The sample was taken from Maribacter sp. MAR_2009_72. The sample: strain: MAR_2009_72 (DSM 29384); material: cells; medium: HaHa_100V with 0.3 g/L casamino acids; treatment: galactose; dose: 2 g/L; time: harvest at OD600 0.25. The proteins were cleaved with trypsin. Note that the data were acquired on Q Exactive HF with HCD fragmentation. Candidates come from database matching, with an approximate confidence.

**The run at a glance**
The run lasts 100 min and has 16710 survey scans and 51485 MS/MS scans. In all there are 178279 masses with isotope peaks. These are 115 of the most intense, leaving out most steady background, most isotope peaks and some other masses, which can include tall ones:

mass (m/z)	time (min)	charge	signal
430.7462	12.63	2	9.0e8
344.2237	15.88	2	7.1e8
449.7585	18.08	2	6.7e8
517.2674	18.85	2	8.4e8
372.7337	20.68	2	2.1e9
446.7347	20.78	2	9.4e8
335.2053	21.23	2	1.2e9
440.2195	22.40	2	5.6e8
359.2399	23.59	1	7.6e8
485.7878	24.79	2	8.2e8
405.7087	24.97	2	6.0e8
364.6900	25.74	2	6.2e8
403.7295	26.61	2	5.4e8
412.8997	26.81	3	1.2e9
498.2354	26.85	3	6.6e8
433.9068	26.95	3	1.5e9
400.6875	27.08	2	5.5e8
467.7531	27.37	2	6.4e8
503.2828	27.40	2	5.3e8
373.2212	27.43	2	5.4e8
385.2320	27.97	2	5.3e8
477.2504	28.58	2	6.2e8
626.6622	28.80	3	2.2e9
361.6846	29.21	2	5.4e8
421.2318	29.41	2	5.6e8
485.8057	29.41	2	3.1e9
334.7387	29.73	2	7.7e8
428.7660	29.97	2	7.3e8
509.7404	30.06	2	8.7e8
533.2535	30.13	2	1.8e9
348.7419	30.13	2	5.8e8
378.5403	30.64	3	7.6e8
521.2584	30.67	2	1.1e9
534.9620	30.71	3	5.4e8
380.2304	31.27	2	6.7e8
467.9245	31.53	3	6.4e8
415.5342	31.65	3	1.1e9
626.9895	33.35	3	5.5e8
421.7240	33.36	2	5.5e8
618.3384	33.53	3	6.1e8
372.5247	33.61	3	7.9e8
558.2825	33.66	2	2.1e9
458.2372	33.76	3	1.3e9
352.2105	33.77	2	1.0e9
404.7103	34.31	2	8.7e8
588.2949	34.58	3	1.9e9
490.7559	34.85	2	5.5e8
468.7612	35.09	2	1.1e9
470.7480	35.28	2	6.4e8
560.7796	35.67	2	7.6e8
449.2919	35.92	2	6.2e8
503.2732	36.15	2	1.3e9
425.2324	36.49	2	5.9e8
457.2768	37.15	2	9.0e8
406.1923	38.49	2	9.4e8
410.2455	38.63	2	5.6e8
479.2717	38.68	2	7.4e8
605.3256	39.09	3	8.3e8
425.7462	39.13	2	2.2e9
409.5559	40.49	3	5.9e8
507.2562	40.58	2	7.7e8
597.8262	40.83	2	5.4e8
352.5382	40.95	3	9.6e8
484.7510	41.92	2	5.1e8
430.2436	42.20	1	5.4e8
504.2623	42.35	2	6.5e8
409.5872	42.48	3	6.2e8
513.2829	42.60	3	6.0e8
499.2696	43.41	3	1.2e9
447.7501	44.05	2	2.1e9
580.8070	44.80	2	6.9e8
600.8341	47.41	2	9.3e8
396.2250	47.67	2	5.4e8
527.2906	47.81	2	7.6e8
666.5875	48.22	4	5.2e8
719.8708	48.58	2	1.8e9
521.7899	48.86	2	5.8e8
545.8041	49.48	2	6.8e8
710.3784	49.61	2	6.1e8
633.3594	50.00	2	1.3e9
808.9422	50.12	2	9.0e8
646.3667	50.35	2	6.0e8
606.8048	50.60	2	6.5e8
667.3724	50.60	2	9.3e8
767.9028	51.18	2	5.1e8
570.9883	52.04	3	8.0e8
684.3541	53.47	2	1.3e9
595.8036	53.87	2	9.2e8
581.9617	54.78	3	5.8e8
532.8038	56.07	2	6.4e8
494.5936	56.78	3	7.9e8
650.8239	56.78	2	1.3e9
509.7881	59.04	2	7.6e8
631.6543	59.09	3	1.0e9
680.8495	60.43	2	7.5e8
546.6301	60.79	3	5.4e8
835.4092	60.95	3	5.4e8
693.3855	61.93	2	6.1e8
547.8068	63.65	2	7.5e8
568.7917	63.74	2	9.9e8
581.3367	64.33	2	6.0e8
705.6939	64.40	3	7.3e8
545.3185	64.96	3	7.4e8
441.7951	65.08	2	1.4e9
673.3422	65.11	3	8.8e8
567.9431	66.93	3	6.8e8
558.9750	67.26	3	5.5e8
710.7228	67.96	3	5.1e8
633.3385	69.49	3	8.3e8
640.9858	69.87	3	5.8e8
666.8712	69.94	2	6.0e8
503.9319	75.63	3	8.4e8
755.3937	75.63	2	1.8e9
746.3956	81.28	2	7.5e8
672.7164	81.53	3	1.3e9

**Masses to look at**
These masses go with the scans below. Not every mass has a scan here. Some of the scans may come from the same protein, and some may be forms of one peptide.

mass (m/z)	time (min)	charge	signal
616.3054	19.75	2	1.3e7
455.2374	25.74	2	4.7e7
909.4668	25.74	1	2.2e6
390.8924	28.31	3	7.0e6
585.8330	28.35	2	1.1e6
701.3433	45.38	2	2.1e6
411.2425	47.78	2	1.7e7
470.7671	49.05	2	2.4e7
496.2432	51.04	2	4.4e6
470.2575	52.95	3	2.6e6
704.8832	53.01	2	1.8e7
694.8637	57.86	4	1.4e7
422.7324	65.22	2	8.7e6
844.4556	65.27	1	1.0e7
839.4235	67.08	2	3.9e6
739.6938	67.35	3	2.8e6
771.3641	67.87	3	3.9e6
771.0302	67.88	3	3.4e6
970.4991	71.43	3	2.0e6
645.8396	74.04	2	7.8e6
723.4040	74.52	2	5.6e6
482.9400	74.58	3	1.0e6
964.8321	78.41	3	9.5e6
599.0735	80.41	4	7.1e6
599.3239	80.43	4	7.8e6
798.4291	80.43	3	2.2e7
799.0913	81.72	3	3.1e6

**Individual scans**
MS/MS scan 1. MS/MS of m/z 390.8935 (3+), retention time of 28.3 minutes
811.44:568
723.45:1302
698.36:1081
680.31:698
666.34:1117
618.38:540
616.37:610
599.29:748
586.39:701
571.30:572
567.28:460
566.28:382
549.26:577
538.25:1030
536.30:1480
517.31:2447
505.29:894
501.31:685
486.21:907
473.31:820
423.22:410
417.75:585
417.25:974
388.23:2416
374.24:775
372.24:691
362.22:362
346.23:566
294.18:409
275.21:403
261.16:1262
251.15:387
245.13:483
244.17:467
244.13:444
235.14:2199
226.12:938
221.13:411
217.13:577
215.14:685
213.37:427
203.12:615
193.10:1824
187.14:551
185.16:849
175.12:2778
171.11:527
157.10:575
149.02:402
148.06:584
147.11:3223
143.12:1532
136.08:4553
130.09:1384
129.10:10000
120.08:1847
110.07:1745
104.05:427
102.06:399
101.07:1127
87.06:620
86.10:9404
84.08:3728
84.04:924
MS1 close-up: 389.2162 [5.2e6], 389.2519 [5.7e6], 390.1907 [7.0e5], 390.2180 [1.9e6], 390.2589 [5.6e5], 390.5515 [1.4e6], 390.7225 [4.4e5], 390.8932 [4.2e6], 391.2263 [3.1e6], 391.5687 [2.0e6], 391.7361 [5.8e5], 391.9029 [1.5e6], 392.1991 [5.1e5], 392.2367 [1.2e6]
Assignments: 84.04: immonium Q-NH3, 84.08: immonium K-NH3, 86.10: immonium L/I, 87.06: immonium N, 101.07: immonium Q, 110.07: immonium H, 129.10: a(2), 130.09: y(1)-NH3, 136.08: immonium Y, 147.11: y(1), 157.10: b(2), 244.13: y(2)-NH3, 251.15: internal HI, 261.16: y(2), 362.22: y(6)(2+), 374.24: y(3), 417.75: y(7)-NH3(2+), 473.31: y(4), 486.21: internal GYQH, 536.30: y(9)(2+), 586.39: y(5), 698.36: b(6), 723.45: y(6)
Best match: VGYQHIVLNK - 99%

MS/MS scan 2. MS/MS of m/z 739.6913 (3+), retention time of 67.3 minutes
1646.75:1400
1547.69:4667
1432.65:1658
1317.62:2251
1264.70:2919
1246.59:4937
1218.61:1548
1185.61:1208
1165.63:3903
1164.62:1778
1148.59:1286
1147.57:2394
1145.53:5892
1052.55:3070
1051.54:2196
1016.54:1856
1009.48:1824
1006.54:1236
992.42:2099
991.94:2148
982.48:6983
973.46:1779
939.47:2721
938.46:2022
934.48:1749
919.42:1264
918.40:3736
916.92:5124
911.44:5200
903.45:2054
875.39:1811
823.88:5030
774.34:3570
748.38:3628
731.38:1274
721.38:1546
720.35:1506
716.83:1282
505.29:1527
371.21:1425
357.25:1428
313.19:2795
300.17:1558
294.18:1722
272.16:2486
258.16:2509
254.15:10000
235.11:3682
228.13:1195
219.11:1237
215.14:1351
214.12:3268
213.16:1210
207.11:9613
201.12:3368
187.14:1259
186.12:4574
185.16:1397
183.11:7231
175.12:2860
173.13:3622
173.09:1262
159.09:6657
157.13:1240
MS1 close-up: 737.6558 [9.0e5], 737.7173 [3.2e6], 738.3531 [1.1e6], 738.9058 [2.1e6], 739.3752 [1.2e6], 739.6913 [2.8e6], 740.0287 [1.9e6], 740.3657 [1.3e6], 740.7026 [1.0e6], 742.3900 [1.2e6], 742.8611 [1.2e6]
Assignments: 159.09: immonium W, 173.09: internal TA, 173.13: a(2), 175.12: y(1), 183.11: b(2)-H2O, 201.12: b(2), 207.11: internal YA-CO, 235.11: internal YA, 254.15: b(3)-H2O, 272.16: b(3), 300.17: internal LW, 371.21: internal ALW, 505.29: y(4), 716.83: y(12)(2+), 748.38: y(6), 774.34: y(13)(2+), 823.88: y(14)(2+), 911.44: y(7), 916.92: y(15)(2+), 973.46: y(16)(2+), 982.48: y(8), 1145.53: y(9), 1246.59: y(10), 1317.62: y(11), 1432.65: y(12), 1547.69: y(13), 1646.75: y(14)
Best match: VTALWVDDATYAYNEAMKR - 99%
Protein: 4-hydroxyphenylpyruvate dioxygenase (SAMN05192545_0130, A0ABY0TYR2, Maribacter dokdonensis)

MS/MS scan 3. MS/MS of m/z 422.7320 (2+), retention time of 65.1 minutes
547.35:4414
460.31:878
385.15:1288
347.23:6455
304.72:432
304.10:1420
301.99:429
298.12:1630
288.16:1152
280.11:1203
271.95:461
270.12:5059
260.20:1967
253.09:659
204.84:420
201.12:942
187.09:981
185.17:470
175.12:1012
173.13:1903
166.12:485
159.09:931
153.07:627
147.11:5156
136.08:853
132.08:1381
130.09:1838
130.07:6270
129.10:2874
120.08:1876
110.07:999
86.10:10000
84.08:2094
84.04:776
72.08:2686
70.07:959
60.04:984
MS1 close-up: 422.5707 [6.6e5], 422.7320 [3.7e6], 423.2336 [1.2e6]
Assignments: 60.04: immonium S, 84.04: a(1), 84.08: immonium K-NH3, 86.10: immonium L/I, 129.10: y(1)-H2O, 130.09: y(1)-NH3, 147.11: y(1), 159.09: immonium W, 173.13: internal SL-CO, 201.12: internal SL, 260.20: y(2), 270.12: a(2), 280.11: b(2)-H2O, 288.16: internal SLS, 298.12: b(2), 347.23: y(3), 385.15: b(3), 460.31: y(4), 547.35: y(5)
Best match: [Gln->pyro-Glu]-QWSLSLK - 99%

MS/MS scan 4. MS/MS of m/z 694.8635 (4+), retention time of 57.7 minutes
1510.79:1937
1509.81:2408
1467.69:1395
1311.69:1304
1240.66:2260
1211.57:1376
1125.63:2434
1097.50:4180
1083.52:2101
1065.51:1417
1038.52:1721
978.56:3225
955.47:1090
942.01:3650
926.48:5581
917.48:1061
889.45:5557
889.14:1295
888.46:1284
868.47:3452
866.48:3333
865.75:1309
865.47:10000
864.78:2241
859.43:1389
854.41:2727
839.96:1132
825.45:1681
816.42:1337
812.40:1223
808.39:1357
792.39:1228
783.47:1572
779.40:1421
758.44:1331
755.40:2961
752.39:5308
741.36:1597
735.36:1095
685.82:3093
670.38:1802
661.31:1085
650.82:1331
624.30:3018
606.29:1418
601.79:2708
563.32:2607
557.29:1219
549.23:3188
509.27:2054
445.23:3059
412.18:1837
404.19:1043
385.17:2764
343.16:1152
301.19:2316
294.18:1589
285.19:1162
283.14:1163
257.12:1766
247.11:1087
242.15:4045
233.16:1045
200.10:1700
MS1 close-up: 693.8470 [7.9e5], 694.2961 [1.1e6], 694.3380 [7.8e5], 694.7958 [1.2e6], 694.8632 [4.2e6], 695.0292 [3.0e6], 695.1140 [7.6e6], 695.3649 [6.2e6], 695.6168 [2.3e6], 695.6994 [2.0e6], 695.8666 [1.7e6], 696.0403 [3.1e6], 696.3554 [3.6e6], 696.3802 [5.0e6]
Assignments: 200.10: internal AQ, 242.15: b(3), 257.12: internal GAQ, 294.18: y(2), 343.16: internal PSGT, 385.17: internal PTAD, 404.19: internal GAQF, 509.27: y(4), 563.32: y(9)(2+), 606.29: y(5)-H2O, 624.30: y(5), 752.39: y(6), 755.40: y(13)(2+), 779.40: y(21)(3+), 864.78: y(24)(3+), 865.47: y(7), 888.46: y(25)(3+), 917.48: y(17)-H2O(2+), 926.48: y(17)(2+), 978.56: y(8), 1038.52: y(19)(2+), 1125.63: y(9), 1240.66: y(10), 1311.69: y(11), 1509.81: y(13)
Best match: LAGAQFLSHPSGTPTADFIIKDNTFK - 99%

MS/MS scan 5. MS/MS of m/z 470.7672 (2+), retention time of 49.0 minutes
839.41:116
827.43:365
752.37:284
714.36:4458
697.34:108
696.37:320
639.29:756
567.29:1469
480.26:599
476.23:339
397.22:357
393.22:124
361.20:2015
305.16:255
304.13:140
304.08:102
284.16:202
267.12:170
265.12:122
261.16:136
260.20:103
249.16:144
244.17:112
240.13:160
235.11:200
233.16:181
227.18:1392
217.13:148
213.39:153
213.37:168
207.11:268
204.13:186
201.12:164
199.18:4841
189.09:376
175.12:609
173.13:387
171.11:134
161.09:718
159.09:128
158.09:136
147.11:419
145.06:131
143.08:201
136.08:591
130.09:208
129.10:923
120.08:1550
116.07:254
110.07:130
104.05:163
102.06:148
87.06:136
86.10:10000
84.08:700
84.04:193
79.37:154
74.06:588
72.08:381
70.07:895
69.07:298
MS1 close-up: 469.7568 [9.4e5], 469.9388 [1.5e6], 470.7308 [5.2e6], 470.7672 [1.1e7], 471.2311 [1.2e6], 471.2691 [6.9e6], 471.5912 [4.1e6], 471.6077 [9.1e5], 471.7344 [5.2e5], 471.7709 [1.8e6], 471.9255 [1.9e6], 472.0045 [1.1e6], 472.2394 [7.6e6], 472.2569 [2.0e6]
Assignments: 86.10: immonium L/I, 120.08: immonium F, 158.09: y(1)-NH3, 175.12: y(1), 199.18: a(2), 207.11: internal FS-CO, 227.18: b(2), 233.16: internal IF-CO, 235.11: internal FS, 261.16: internal IF, 305.16: y(2)-NH3, 393.22: y(3), 480.26: y(4), 567.29: y(5), 697.34: y(6)-NH3, 714.36: y(6)
Best match: IIFSSAFR - 99%
Protein: DGTPase (SAMN05192545_3191, A0ABY0UW41, Maribacter dokdonensis)

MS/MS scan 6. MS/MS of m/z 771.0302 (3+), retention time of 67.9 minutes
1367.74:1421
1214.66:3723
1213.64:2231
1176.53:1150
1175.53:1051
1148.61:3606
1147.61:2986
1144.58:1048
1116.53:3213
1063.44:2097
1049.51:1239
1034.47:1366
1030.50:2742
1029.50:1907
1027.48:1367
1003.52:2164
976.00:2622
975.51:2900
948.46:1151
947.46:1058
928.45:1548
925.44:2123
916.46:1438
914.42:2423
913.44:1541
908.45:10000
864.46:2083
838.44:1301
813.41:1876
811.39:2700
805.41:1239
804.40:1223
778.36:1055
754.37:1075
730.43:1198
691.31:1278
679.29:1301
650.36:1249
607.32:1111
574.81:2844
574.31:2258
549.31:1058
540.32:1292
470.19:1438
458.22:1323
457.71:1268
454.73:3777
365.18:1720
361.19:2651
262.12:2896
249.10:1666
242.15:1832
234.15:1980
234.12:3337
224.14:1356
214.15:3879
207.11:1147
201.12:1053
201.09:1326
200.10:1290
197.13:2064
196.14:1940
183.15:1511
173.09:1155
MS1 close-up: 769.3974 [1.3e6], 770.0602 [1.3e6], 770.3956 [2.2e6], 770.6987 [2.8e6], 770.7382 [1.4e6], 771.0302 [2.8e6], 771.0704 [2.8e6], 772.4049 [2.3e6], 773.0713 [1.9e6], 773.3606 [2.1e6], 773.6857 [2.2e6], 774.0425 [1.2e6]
Assignments: 214.15: a(2), 224.14: b(2)-H2O, 234.15: y(2), 242.15: b(2), 365.18: y(3), 549.31: y(5), 650.36: y(6), 691.31: b(12)(2+), 813.41: y(7), 925.44: y(16)(2+), 928.45: y(8), 1029.50: y(9), 1030.50: y(9) 13C, 1034.47: y(18)(2+), 1063.44: b(9)-NH3, 1116.53: y(10), 1175.53: b(10)-H2O, 1176.53: b(10)-NH3
Best match: QIMSFDDKDISTDYTALMSK at M+2 - 99%
Protein: 4-hydroxyphenylpyruvate dioxygenase (SAMN05192545_0130, A0ABY0TYR2, Maribacter dokdonensis)

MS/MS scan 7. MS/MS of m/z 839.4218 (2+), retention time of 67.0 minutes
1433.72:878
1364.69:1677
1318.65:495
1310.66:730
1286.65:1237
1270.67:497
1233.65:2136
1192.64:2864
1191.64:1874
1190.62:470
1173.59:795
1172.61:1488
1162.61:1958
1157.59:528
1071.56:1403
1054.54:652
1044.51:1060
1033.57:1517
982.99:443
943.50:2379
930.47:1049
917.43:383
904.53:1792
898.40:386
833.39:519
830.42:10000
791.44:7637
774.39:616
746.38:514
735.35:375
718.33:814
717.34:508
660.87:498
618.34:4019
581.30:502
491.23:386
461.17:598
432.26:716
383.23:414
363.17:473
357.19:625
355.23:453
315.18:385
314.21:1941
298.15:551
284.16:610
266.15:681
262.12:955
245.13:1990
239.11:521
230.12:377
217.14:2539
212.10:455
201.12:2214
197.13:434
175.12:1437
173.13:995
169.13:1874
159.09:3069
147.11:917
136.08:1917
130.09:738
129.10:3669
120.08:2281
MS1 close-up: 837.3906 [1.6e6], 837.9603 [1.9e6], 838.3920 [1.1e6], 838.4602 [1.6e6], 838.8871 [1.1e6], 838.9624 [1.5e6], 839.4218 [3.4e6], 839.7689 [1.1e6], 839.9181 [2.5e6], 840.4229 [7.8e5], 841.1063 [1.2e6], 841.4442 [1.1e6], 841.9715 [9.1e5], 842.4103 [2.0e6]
Assignments: 120.08: immonium F, 159.09: immonium W, 173.13: internal VT-CO, 175.12: y(1), 201.12: internal VT, 212.10: internal TQ-H2O, 217.14: a(2), 230.12: internal TQ, 245.13: b(2), 262.12: internal FN, 363.17: internal FNT, 432.26: y(4), 491.23: internal FNTQ, 618.34: y(5), 717.34: b(6)-H2O, 718.33: b(6)-NH3, 735.35: b(6), 830.42: y(7), 943.50: y(8), 1054.54: y(9)-NH3, 1071.56: y(9), 1172.61: y(10), 1286.65: y(11), 1433.72: y(12)
Best match: IMFNTQIPDWGVTR - 99%

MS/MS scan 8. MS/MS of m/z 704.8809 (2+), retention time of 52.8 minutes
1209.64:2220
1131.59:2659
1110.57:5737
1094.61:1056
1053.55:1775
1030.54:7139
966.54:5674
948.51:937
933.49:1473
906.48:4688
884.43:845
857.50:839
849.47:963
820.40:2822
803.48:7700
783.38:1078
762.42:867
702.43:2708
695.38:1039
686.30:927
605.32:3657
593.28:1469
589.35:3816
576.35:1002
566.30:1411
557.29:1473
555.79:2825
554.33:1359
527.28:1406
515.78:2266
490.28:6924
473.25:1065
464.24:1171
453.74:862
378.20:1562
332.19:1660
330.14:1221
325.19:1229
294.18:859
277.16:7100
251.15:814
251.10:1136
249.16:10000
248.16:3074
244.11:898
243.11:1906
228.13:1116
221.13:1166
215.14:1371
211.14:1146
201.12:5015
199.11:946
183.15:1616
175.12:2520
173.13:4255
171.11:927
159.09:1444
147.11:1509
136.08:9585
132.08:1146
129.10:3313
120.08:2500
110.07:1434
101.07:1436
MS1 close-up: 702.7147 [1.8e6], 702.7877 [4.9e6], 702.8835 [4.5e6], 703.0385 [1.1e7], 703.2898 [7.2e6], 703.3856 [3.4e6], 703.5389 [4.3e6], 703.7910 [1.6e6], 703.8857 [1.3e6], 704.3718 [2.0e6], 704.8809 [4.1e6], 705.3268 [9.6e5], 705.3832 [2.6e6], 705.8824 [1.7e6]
Assignments: 101.07: immonium Q, 120.08: immonium F, 136.08: immonium Y, 173.13: a(2), 175.12: y(1), 201.12: b(2), 330.14: internal SNQ, 378.20: internal YTI, 473.25: y(4)-NH3, 490.28: y(4), 589.35: y(5), 702.43: y(6), 803.48: y(7), 966.54: y(8), 1094.61: y(9)
Best match: ISNQYTIVPAFR - 99%

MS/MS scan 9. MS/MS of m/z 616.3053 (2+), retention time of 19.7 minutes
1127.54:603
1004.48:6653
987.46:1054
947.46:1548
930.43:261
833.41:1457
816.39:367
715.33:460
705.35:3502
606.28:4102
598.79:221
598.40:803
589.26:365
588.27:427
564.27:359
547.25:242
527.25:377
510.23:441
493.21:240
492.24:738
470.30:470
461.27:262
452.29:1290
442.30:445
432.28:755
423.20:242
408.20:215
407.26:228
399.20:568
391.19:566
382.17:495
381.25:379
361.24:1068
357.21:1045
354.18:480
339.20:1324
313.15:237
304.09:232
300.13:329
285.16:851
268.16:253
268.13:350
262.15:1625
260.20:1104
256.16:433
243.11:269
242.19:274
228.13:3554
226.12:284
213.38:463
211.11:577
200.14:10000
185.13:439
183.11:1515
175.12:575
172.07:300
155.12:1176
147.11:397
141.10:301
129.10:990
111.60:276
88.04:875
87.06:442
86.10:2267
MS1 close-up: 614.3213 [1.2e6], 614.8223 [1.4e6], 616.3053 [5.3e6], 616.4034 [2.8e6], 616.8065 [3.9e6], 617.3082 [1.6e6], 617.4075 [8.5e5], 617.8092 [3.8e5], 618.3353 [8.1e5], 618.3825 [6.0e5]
Assignments: 86.10: immonium L/I, 87.06: a(1), 172.07: internal GN, 175.12: y(1), 200.14: a(2), 211.11: b(2)-NH3, 228.13: b(2), 243.11: internal NQ, 262.15: y(2), 268.13: b(3)-NH3, 285.16: b(3), 300.13: internal GNQ, 382.17: b(4)-NH3, 391.19: y(3), 399.20: b(4), 408.20: y(7)-H2O(2+), 492.24: y(4), 510.23: b(5)-NH3, 527.25: b(5), 588.27: y(5)-H2O, 589.26: y(5)-NH3, 606.28: y(5), 705.35: y(6), 816.39: y(7)-NH3, 833.41: y(7), 930.43: y(8)-NH3, 947.46: y(8), 1004.48: y(9)
Best match: NLGNQVNTESR - 99%

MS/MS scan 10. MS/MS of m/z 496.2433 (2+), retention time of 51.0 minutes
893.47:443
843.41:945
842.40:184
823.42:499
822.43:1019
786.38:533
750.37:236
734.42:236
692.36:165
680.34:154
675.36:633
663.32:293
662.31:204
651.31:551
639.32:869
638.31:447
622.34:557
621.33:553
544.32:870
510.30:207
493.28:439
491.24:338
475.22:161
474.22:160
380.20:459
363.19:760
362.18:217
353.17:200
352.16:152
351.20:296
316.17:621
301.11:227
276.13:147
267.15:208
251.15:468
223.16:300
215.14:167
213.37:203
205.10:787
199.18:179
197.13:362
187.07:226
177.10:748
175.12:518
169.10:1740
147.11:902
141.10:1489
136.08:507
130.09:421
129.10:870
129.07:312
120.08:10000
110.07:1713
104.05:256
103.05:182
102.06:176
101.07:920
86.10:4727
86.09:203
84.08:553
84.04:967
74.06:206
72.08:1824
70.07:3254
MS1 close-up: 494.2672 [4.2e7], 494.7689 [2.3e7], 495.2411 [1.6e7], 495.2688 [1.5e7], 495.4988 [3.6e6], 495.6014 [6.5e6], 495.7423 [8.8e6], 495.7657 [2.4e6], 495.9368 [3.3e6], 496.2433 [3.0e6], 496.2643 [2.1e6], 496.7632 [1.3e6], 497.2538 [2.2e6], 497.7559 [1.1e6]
Assignments: 84.04: immonium E-H2O, 84.08: immonium K-NH3, 101.07: immonium Q, 102.06: immonium E, 120.08: immonium F, 129.10: y(1)-H2O, 130.09: y(1)-NH3, 147.11: y(1), 177.10: a(2), 205.10: b(2), 352.16: b(3), 363.19: y(3), 474.22: y(4)-NH3, 491.24: y(4), 638.31: y(5), 842.40: y(7)
Best match: FGFFQSEK at M+2 - 85%
Protein: DGTPase (SAMN05192545_3191, A0ABY0UW41, Maribacter dokdonensis)

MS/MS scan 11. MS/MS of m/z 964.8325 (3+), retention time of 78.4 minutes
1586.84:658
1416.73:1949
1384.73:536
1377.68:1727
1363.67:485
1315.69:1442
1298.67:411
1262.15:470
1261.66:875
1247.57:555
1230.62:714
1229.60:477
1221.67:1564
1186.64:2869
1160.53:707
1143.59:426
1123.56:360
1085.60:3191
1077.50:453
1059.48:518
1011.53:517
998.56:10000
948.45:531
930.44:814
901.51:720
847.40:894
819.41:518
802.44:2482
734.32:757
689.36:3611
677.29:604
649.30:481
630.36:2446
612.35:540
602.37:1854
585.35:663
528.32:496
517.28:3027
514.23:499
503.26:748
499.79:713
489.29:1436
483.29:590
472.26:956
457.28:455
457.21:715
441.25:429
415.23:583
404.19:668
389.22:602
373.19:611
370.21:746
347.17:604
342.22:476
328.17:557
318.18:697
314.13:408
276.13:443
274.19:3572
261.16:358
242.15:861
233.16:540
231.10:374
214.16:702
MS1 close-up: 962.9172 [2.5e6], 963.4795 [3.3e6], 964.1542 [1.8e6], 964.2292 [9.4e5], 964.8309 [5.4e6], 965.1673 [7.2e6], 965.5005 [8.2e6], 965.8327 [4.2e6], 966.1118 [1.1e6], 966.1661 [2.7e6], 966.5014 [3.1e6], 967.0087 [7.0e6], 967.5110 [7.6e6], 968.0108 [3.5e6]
Assignments: 231.10: internal TE, 233.16: a(2), 242.15: internal AGI, 261.16: b(2), 274.19: y(2), 276.13: internal FGA, 318.18: b(3), 347.17: internal FGAA, 389.22: b(4), 457.21: internal PVME, 499.79: y(9)(2+), 503.26: y(4), 514.23: internal PVMEG, 517.28: b(6), 602.37: a(7), 612.35: b(7)-H2O, 630.36: b(7), 677.29: internal PVMEGY, 689.36: y(6), 802.44: y(7), 901.51: y(8), 998.56: y(9), 1085.60: y(10), 1123.56: y(21)-NH3(2+), 1143.59: b(12), 1186.64: y(11), 1298.67: y(12)-NH3, 1315.69: y(12), 1363.67: b(14), 1416.73: y(13), 1586.84: y(15)
Best match: IFGAAGIPVMEGYGLTETSPVISVNDVR - 99%

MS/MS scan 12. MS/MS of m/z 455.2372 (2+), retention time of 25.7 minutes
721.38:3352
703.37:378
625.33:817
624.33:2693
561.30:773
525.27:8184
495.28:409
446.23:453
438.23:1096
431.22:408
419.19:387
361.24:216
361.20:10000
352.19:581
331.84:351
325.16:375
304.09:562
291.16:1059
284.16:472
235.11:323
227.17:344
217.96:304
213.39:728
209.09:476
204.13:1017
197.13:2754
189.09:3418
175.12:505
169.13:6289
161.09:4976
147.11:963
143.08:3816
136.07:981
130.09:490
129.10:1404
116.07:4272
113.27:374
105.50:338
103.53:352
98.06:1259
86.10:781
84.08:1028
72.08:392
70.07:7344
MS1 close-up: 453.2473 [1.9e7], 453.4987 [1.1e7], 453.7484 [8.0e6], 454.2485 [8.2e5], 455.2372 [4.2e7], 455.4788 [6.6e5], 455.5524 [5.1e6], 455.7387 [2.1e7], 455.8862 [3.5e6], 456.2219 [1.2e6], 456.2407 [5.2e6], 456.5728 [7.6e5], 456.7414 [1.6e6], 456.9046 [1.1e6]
Assignments: 70.07: immonium P, 72.08: immonium V, 84.08: immonium K-NH3, 129.10: y(1)-H2O, 130.09: y(1)-NH3, 147.11: y(1), 161.09: a(2), 169.13: internal PV-CO, 189.09: b(2), 197.13: internal PV, 204.13: y(2), 284.16: internal PVS, 291.16: y(3), 352.19: y(7)-H2O(2+), 361.20: y(7)(2+), 438.23: y(4), 446.23: precursor-H2O(2+), 525.27: y(5), 624.33: y(6), 703.37: y(7)-H2O, 721.38: y(7)
Best match: STPVSFSGK - 99%

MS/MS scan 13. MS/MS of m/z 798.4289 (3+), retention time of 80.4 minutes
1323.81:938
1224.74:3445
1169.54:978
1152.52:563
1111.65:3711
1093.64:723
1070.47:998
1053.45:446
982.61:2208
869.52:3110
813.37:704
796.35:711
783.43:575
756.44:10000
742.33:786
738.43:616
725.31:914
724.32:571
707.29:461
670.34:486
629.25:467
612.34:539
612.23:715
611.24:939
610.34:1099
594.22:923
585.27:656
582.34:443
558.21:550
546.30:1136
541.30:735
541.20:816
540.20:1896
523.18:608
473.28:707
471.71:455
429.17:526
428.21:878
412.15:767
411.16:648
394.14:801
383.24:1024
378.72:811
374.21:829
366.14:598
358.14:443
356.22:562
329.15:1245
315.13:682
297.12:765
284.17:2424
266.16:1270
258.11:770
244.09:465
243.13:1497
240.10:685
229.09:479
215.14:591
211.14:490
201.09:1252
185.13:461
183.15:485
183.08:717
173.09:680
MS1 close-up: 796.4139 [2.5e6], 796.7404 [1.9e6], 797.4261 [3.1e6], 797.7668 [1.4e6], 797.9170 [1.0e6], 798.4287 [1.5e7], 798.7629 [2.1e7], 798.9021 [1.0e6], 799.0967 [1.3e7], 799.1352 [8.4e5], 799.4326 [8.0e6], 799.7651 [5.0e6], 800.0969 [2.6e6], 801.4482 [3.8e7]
Assignments: 173.09: a(2), 183.08: b(2)-H2O, 183.15: internal LP-CO, 185.13: internal AL, 201.09: b(2), 211.14: internal LP, 215.14: internal IE-CO, 229.09: internal NN, 240.10: internal EQ-H2O, 243.13: internal IE, 244.09: internal NE, 258.11: internal EQ, 266.16: y(2)-H2O, 284.17: y(2), 297.12: b(3)-H2O, 315.13: b(3), 329.15: internal AEQ, 356.22: internal IEL, 358.14: internal NNE, 374.21: internal PLY, 378.72: y(6)(2+), 383.24: y(3), 411.16: b(4)-H2O, 412.15: b(4)-NH3, 428.21: internal NEAL, 429.17: b(4), 473.28: internal PLYV, 540.20: b(5)-H2O, 546.30: y(4), 558.21: b(5), 610.34: internal PLYVH, 611.24: b(6)-H2O, 612.23: b(6)-NH3, 629.25: b(6), 724.32: b(7)-H2O, 725.31: b(7)-NH3, 742.33: b(7), 756.44: y(6), 796.35: b(8)-NH3, 813.37: b(8), 869.52: y(7), 982.61: y(8), 1053.45: b(10)-NH3, 1070.47: b(10), 1093.64: y(9)-H2O, 1111.65: y(9), 1152.52: b(11)-NH3, 1169.54: b(11), 1224.74: y(10), 1323.81: y(11)
Best match: EANNEALAEQVIELLPLYVHK - 99%

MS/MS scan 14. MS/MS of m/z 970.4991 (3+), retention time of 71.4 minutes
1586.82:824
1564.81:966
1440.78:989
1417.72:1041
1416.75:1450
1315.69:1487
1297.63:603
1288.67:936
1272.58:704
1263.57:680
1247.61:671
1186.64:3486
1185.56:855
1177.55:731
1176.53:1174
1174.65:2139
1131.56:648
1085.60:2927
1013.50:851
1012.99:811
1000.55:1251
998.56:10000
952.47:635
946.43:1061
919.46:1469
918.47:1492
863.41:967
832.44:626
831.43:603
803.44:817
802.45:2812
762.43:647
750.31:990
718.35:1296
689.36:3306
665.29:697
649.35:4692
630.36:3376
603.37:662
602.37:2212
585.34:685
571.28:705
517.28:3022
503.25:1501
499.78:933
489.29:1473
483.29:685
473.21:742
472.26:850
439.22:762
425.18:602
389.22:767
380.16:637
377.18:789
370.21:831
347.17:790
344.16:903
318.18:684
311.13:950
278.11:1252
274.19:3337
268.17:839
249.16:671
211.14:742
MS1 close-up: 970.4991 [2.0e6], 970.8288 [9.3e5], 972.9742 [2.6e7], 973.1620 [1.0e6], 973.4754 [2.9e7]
Assignments: 211.14: internal IP, 268.17: internal GIP, 274.19: y(2), 278.11: internal GYG, 318.18: b(3), 344.16: internal PVM[Oxidation], 347.17: internal FGAA, 389.22: b(4), 473.21: internal PVM[Oxidation]E, 499.78: y(9)(2+), 503.25: y(4), 517.28: b(6), 630.36: b(7), 689.36: y(6), 802.45: y(7), 998.56: y(9), 1085.60: y(10), 1131.56: y(21)-NH3(2+), 1186.64: y(11), 1315.69: y(12), 1416.75: y(13)
Best match: IFGAAGIPVM[Oxidation]EGYGLTETSPVISVNDVR at M+1 - 99%

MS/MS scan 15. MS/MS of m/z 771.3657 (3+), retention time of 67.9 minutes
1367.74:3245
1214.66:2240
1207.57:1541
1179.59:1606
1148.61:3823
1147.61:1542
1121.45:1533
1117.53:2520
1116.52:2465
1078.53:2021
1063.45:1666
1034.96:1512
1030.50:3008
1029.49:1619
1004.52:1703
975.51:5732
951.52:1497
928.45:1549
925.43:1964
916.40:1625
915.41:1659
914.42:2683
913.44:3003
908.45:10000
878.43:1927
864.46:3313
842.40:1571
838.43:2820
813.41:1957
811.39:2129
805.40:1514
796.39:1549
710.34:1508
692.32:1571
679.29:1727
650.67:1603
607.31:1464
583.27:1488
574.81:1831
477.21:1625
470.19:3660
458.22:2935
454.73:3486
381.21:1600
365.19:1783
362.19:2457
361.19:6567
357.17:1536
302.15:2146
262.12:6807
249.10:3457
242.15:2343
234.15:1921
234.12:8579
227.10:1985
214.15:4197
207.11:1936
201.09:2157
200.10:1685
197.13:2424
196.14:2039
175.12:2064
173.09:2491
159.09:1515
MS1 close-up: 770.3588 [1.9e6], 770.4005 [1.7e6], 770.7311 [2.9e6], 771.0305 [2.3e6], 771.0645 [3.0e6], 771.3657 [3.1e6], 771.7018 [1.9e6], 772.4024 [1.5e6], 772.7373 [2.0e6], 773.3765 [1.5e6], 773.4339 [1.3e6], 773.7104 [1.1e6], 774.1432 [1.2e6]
Assignments: 214.15: a(2), 234.15: y(2), 242.15: b(2), 365.19: y(3), 796.39: y(7)-NH3, 813.41: y(7), 916.40: b(16)(2+), 925.43: y(16)(2+), 928.45: y(8), 1029.49: y(9), 1030.50: y(9) 13C, 1063.45: b(9)-NH3, 1116.52: y(10), 1117.53: y(10) 13C
Best match: QIMSFDDKDISTDYTALMSK at M+3 - 90%
Protein: 4-hydroxyphenylpyruvate dioxygenase (SAMN05192545_0130, A0ABY0TYR2, Maribacter dokdonensis)

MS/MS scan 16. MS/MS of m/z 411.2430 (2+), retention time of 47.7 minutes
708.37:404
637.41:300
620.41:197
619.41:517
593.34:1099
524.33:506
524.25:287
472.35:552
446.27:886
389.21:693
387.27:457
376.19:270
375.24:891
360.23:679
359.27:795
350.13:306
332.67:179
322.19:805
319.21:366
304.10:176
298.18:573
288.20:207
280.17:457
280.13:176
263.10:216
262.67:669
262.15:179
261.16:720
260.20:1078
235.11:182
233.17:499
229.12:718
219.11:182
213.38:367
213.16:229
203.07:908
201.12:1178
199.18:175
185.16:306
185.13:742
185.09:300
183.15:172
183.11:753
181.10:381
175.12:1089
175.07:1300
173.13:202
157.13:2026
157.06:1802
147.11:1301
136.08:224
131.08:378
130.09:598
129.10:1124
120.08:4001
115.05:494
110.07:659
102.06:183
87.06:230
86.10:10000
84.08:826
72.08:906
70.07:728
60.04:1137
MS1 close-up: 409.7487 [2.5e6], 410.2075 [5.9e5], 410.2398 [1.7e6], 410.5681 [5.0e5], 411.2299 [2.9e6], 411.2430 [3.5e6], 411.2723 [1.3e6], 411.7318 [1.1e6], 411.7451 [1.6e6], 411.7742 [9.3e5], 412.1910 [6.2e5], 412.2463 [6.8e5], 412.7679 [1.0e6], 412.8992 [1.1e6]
Assignments: 60.04: a(1), 72.08: immonium V, 84.08: immonium K-NH3, 86.10: immonium L/I, 120.08: immonium F, 129.10: y(1)-H2O, 130.09: y(1)-NH3, 147.11: y(1), 175.07: a(2), 185.16: internal IV-CO, 203.07: b(2), 213.16: internal IV, 233.17: internal FI-CO, 235.11: internal DF-CO, 260.20: y(2), 261.16: internal FI, 263.10: internal DF, 350.13: b(3), 359.27: y(3), 360.23: internal FIV, 472.35: y(4), 619.41: y(5)
Best match: SDFIVLK - 99%
Probably co-isolated: LDFALSR, charge 2, m/z 411.23; its peaks: 175.12: y(1), 229.12: b(2), 262.15: y(2), 375.24: y(3), 376.19: b(3), 446.27: y(4), 593.34: y(5), 708.37: y(6)

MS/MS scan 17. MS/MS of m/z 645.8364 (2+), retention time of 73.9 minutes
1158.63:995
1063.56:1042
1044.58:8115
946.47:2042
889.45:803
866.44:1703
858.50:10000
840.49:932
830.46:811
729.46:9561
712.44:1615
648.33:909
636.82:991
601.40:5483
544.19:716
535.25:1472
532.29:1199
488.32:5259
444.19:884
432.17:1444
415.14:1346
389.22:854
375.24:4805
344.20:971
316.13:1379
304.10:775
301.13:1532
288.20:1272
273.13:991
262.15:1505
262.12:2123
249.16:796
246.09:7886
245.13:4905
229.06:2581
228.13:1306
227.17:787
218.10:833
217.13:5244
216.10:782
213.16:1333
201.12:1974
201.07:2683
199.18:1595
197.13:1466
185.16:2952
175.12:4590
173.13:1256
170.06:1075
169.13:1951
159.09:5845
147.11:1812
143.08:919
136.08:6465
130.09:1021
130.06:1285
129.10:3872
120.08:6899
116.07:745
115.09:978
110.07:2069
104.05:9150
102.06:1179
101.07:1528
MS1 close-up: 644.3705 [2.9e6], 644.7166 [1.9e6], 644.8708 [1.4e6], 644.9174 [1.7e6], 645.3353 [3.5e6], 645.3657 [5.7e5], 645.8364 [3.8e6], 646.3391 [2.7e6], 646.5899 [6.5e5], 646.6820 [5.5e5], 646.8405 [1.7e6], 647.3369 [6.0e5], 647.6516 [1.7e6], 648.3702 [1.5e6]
Assignments: 101.07: immonium Q, 102.06: immonium E, 104.05: immonium M, 159.09: immonium W, 173.13: internal LS-CO, 175.12: y(1), 199.18: internal LL-CO, 201.12: internal LS, 218.10: a(2), 227.17: internal LL, 229.06: b(2)-NH3, 246.09: b(2), 273.13: internal NW-CO, 288.20: y(2), 301.13: internal NW, 316.13: internal WE, 375.24: y(3), 415.14: b(3)-NH3, 432.17: b(3), 444.19: internal WEQ, 488.32: y(4), 544.19: b(4)-NH3, 601.40: y(5), 636.82: precursor-NH3(2+), 712.44: y(6)-NH3, 729.46: y(6), 840.49: y(7)-H2O, 858.50: y(7), 1044.58: y(8), 1158.63: y(9)
Best match: MNWEQLLSLR at M+1 - 99%
Protein: DGTPase (SAMN05192545_3191, A0ABY0UW41, Maribacter dokdonensis)

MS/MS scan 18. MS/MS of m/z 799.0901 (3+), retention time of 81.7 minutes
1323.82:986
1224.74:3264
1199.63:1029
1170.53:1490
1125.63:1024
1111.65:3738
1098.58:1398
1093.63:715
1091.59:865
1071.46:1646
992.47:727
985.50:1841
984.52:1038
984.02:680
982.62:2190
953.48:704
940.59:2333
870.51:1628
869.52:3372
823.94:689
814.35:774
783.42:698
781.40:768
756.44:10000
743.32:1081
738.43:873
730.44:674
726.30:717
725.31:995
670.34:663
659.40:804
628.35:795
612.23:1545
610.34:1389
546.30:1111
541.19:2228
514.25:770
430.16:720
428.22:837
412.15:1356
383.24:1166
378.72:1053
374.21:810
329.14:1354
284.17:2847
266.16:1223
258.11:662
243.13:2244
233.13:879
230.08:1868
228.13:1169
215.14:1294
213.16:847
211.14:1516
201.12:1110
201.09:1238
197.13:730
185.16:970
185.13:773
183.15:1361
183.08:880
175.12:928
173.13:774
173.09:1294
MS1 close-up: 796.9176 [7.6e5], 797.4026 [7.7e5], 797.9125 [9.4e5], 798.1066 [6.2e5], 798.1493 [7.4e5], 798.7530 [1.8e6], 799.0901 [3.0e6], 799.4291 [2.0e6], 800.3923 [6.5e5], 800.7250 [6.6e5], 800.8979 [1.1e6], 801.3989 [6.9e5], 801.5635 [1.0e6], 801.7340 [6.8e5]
Assignments: 173.09: a(2), 183.08: b(2)-H2O, 183.15: internal LP-CO, 185.13: internal AL, 185.16: internal VI-CO, 201.09: b(2), 211.14: internal LP, 213.16: internal VI, 215.14: internal IE-CO, 228.13: internal QV, 230.08: internal NN[Deamidated], 243.13: internal IE, 258.11: internal EQ, 266.16: y(2)-H2O, 284.17: y(2), 329.14: internal AEQ, 374.21: internal PLY, 378.72: y(6)(2+), 383.24: y(3), 412.15: b(4)-H2O, 428.22: internal AEQV, 430.16: b(4), 541.19: b(5)-H2O, 546.30: y(4), 610.34: internal PLYVH, 612.23: b(6)-H2O, 725.31: b(7)-H2O, 726.30: b(7)-NH3, 743.32: b(7), 756.44: y(6), 814.35: b(8), 869.52: y(7), 1071.46: b(10), 1093.63: y(9)-H2O, 1111.65: y(9), 1170.53: b(11), 1224.74: y(10)
Best match: EANN[Deamidated]EALAEQVIELLPLYVHK at M+1 - 55%; EAN[Deamidated]NEALAEQVIELLPLYVHK at M+1 - 35%

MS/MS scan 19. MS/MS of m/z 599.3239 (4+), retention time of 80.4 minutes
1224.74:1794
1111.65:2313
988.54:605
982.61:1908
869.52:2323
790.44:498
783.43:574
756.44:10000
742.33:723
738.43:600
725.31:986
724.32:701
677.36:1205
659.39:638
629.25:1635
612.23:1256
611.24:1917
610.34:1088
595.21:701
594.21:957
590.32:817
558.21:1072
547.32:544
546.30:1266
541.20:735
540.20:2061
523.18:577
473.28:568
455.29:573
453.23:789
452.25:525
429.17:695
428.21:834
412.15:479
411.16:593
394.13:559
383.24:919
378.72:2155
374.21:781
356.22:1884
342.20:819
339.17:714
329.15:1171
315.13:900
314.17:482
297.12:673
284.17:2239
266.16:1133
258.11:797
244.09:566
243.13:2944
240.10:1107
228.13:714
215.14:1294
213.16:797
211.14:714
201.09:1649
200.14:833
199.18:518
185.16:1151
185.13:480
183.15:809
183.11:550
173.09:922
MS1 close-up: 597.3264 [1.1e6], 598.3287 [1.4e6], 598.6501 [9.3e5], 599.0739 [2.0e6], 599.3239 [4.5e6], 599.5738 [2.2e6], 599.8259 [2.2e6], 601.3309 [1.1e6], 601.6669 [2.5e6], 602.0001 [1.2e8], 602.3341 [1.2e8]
Assignments: 173.09: a(2), 183.15: internal LP-CO, 185.13: internal AL, 185.16: internal VI-CO, 200.14: internal QV-CO, 201.09: b(2), 211.14: internal LP, 213.16: internal VI, 215.14: internal IE-CO, 228.13: internal QV, 240.10: internal EQ-H2O, 243.13: internal IE, 244.09: internal NE, 258.11: internal EQ, 266.16: y(2)-H2O, 284.17: y(2), 297.12: b(3)-H2O, 314.17: internal EAL, 315.13: b(3), 329.15: internal AEQ, 342.20: internal VIE, 356.22: internal IEL, 374.21: internal PLY, 378.72: y(6)(2+), 383.24: y(3), 411.16: b(4)-H2O, 412.15: b(4)-NH3, 428.21: internal NEAL, 429.17: b(4), 455.29: internal VIEL, 473.28: internal PLYV, 540.20: b(5)-H2O, 546.30: y(4), 558.21: b(5), 610.34: internal PLYVH, 611.24: b(6)-H2O, 612.23: b(6)-NH3, 629.25: b(6), 659.39: y(5), 725.31: b(7)-NH3, 756.44: y(6), 869.52: y(7), 982.61: y(8), 1111.65: y(9), 1224.74: y(10)
Best match: EANNEALAEQVIELLPLYVHK at M+1 - 98%

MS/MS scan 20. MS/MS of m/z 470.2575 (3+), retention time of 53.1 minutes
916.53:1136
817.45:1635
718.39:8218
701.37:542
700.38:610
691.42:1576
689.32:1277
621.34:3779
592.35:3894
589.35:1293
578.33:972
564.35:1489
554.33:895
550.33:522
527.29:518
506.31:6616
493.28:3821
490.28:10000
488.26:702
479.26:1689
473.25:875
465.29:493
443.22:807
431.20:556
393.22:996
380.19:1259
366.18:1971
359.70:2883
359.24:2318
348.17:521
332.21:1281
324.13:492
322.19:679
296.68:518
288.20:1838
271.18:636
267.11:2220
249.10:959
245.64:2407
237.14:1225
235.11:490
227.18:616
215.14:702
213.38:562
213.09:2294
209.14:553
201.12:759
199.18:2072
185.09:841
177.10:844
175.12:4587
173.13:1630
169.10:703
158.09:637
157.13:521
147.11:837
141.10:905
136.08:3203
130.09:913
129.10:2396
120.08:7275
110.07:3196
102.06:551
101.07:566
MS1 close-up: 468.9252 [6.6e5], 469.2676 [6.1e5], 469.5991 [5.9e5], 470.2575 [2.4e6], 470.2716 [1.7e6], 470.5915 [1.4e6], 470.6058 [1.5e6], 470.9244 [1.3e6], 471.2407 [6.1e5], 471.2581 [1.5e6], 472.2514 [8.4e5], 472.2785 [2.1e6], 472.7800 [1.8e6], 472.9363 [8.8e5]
Same neutral mass as scan 8, in a different charge state and at about the same time. Shared peaks include that scan's b(2), y(1), y(4) and y(5).
Assignments: 101.07: immonium Q, 120.08: immonium F, 136.08: immonium Y, 158.09: y(1)-NH3, 173.13: a(2), 175.12: y(1), 201.12: b(2), 245.64: y(4)(2+), 322.19: y(2), 393.22: y(3), 443.22: b(4), 473.25: y(4)-NH3, 490.28: y(4), 589.35: y(5), 689.32: b(6)-H2O
Best match: ISNQYTIVPAFR - 99%
Probably co-isolated: IIEHVVPDFAIR, charge 3, m/z 470.27; its peaks: 227.18: b(2), 288.20: y(2), 359.24: y(3), 493.28: b(4), 506.31: y(4), 592.35: b(5), 621.34: y(5), 691.42: b(6), 718.39: y(6), 817.45: y(7), 916.53: y(8)

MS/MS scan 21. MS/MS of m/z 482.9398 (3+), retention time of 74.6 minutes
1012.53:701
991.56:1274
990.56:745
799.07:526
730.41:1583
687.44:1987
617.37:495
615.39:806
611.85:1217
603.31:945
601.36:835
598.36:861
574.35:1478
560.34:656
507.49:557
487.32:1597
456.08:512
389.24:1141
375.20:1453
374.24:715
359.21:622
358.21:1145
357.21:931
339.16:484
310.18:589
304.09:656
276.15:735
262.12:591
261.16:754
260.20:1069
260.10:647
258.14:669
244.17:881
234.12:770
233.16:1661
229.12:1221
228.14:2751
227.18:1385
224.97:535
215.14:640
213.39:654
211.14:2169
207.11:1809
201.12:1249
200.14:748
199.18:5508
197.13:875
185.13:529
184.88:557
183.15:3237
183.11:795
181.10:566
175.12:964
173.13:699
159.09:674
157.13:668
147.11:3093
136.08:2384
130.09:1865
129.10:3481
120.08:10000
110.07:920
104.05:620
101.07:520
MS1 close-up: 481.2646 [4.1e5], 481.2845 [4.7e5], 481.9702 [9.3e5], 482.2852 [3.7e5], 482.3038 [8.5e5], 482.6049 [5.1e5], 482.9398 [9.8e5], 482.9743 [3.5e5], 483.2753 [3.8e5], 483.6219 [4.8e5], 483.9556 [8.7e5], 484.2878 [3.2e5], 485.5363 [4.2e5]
Assignments: 101.07: immonium Q, 120.08: immonium F, 129.10: y(1)-H2O, 130.09: y(1)-NH3, 147.11: y(1), 200.14: a(2), 228.14: b(2), 244.17: y(4)(2+), 260.20: y(2), 357.21: y(3)-NH3, 374.24: y(3), 375.20: b(3), 487.32: y(4), 598.36: y(5)-NH3, 603.31: b(5), 615.39: y(5), 730.41: y(6)
Best match: LNFIDLDQLNLK at M+1 - 99%

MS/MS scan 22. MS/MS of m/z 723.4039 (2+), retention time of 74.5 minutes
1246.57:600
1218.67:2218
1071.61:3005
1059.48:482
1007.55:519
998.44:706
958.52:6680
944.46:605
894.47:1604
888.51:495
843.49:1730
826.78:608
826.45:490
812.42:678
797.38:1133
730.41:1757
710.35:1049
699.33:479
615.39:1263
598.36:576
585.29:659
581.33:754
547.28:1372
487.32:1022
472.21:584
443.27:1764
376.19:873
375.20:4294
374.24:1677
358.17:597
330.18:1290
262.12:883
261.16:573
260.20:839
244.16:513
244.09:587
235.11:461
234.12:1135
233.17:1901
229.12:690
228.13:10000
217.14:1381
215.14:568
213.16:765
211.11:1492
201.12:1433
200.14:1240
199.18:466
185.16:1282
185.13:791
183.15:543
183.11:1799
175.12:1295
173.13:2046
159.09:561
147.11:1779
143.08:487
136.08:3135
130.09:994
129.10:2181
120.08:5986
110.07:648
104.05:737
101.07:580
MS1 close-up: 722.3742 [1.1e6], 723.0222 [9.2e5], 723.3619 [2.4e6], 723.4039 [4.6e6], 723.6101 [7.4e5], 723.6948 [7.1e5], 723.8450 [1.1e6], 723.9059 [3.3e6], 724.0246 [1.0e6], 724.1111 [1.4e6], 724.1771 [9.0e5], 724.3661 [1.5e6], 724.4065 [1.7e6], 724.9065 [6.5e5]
Assignments: 101.07: immonium Q, 120.08: immonium F, 129.10: y(1)-H2O, 130.09: y(1)-NH3, 147.11: y(1), 200.14: a(2), 201.12: internal ID-CO, 211.11: b(2)-NH3, 228.13: b(2), 229.12: internal ID, 233.17: internal FI-CO, 234.12: internal NF-CO, 244.09: internal DQ, 260.20: y(2), 261.16: internal FI, 262.12: internal NF, 358.17: b(3)-NH3, 374.24: y(3), 375.20: b(3), 487.32: y(4), 615.39: y(5), 730.41: y(6), 843.49: y(7), 958.52: y(8), 1071.61: y(9), 1218.67: y(10)
Best match: LNFIDLDQLNLK - 99%

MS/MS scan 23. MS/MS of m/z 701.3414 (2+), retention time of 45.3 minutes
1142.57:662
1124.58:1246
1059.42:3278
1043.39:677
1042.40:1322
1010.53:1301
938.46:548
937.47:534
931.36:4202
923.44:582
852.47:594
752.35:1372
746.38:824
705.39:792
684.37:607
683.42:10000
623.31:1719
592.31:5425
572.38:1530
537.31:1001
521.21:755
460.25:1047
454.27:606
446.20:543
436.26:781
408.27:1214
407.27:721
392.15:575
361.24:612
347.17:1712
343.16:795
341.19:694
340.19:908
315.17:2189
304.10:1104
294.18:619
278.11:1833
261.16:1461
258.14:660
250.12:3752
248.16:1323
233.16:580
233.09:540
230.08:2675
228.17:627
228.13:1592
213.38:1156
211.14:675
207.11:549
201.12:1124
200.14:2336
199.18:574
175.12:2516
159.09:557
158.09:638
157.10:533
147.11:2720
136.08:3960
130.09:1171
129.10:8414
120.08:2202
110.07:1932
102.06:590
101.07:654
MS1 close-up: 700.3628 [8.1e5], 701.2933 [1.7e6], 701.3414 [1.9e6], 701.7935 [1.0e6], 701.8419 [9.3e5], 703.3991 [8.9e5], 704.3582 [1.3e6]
Assignments: 101.07: immonium Q, 120.08: immonium F, 129.10: y(1)-H2O, 130.09: y(1)-NH3, 136.08: immonium Y, 147.11: y(1), 250.12: a(2), 258.14: y(2)-NH3, 278.11: b(2), 392.15: b(3), 446.20: internal PGYQ, 592.31: y(5), 705.39: y(6), 852.47: y(7), 1010.53: y(9), 1124.58: y(10)
Best match: NYNGTFLPGYQK - 99%
Protein: 4-hydroxyphenylpyruvate dioxygenase (SAMN05192545_0130, A0ABY0TYR2, Maribacter dokdonensis)

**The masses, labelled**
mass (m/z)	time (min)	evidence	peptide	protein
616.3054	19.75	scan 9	NLGNQVNTESR	-
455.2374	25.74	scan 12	STPVSFSGK	-
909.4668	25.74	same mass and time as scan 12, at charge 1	STPVSFSGK	-
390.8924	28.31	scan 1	VGYQHIVLNK	-
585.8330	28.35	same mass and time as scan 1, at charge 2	VGYQHIVLNK	-
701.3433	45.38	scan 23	NYNGTFLPGYQK	4-hydroxyphenylpyruvate dioxygenase (A0ABY0TYR2)
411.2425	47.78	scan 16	SDFIVLK	-
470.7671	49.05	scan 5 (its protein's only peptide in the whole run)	IIFSSAFR	DGTPase (A0ABY0UW41) (rests on one peptide)
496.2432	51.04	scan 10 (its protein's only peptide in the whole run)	FGFFQSEK at M+2	DGTPase (A0ABY0UW41) (rests on one peptide)
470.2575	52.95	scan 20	ISNQYTIVPAFR	-
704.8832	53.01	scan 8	ISNQYTIVPAFR	-
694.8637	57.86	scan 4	LAGAQFLSHPSGTPTADFIIKDNTFK	-
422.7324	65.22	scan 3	[Gln->pyro-Glu]-QWSLSLK	-
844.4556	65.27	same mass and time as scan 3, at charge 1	[Gln->pyro-Glu]-QWSLSLK	-
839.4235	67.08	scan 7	IMFNTQIPDWGVTR	-
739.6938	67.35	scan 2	VTALWVDDATYAYNEAMKR	4-hydroxyphenylpyruvate dioxygenase (A0ABY0TYR2)
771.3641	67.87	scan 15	QIMSFDDKDISTDYTALMSK at M+3	4-hydroxyphenylpyruvate dioxygenase (A0ABY0TYR2)
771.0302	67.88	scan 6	QIMSFDDKDISTDYTALMSK at M+2	4-hydroxyphenylpyruvate dioxygenase (A0ABY0TYR2)
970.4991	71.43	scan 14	IFGAAGIPVM[Oxidation]EGYGLTETSPVISVNDVR at M+1	-
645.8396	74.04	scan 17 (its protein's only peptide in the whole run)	MNWEQLLSLR at M+1	DGTPase (A0ABY0UW41) (rests on one peptide)
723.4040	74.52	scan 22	LNFIDLDQLNLK	-
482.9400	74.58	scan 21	LNFIDLDQLNLK at M+1	-
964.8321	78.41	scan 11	IFGAAGIPVMEGYGLTETSPVISVNDVR	-
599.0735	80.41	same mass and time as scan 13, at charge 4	EANNEALAEQVIELLPLYVHK	-
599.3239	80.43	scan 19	EANNEALAEQVIELLPLYVHK at M+1	-
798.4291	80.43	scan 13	EANNEALAEQVIELLPLYVHK	-
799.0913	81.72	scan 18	EANN[Deamidated]EALAEQVIELLPLYVHK at M+1 (uncertain)	-

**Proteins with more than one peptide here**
- Scans 2, 6, 15 and 23: 3 peptides of 4-hydroxyphenylpyruvate dioxygenase (SAMN05192545_0130, A0ABY0TYR2, Maribacter dokdonensis). These scans cover residues 98-116, 154-165 and 207-226 of its 376 residues.
- Scans 5, 10 and 17: 3 peptides of DGTPase (SAMN05192545_3191, A0ABY0UW41, Maribacter dokdonensis). These scans cover residues 1-10, 37-44 and 209-216 of its 447 residues.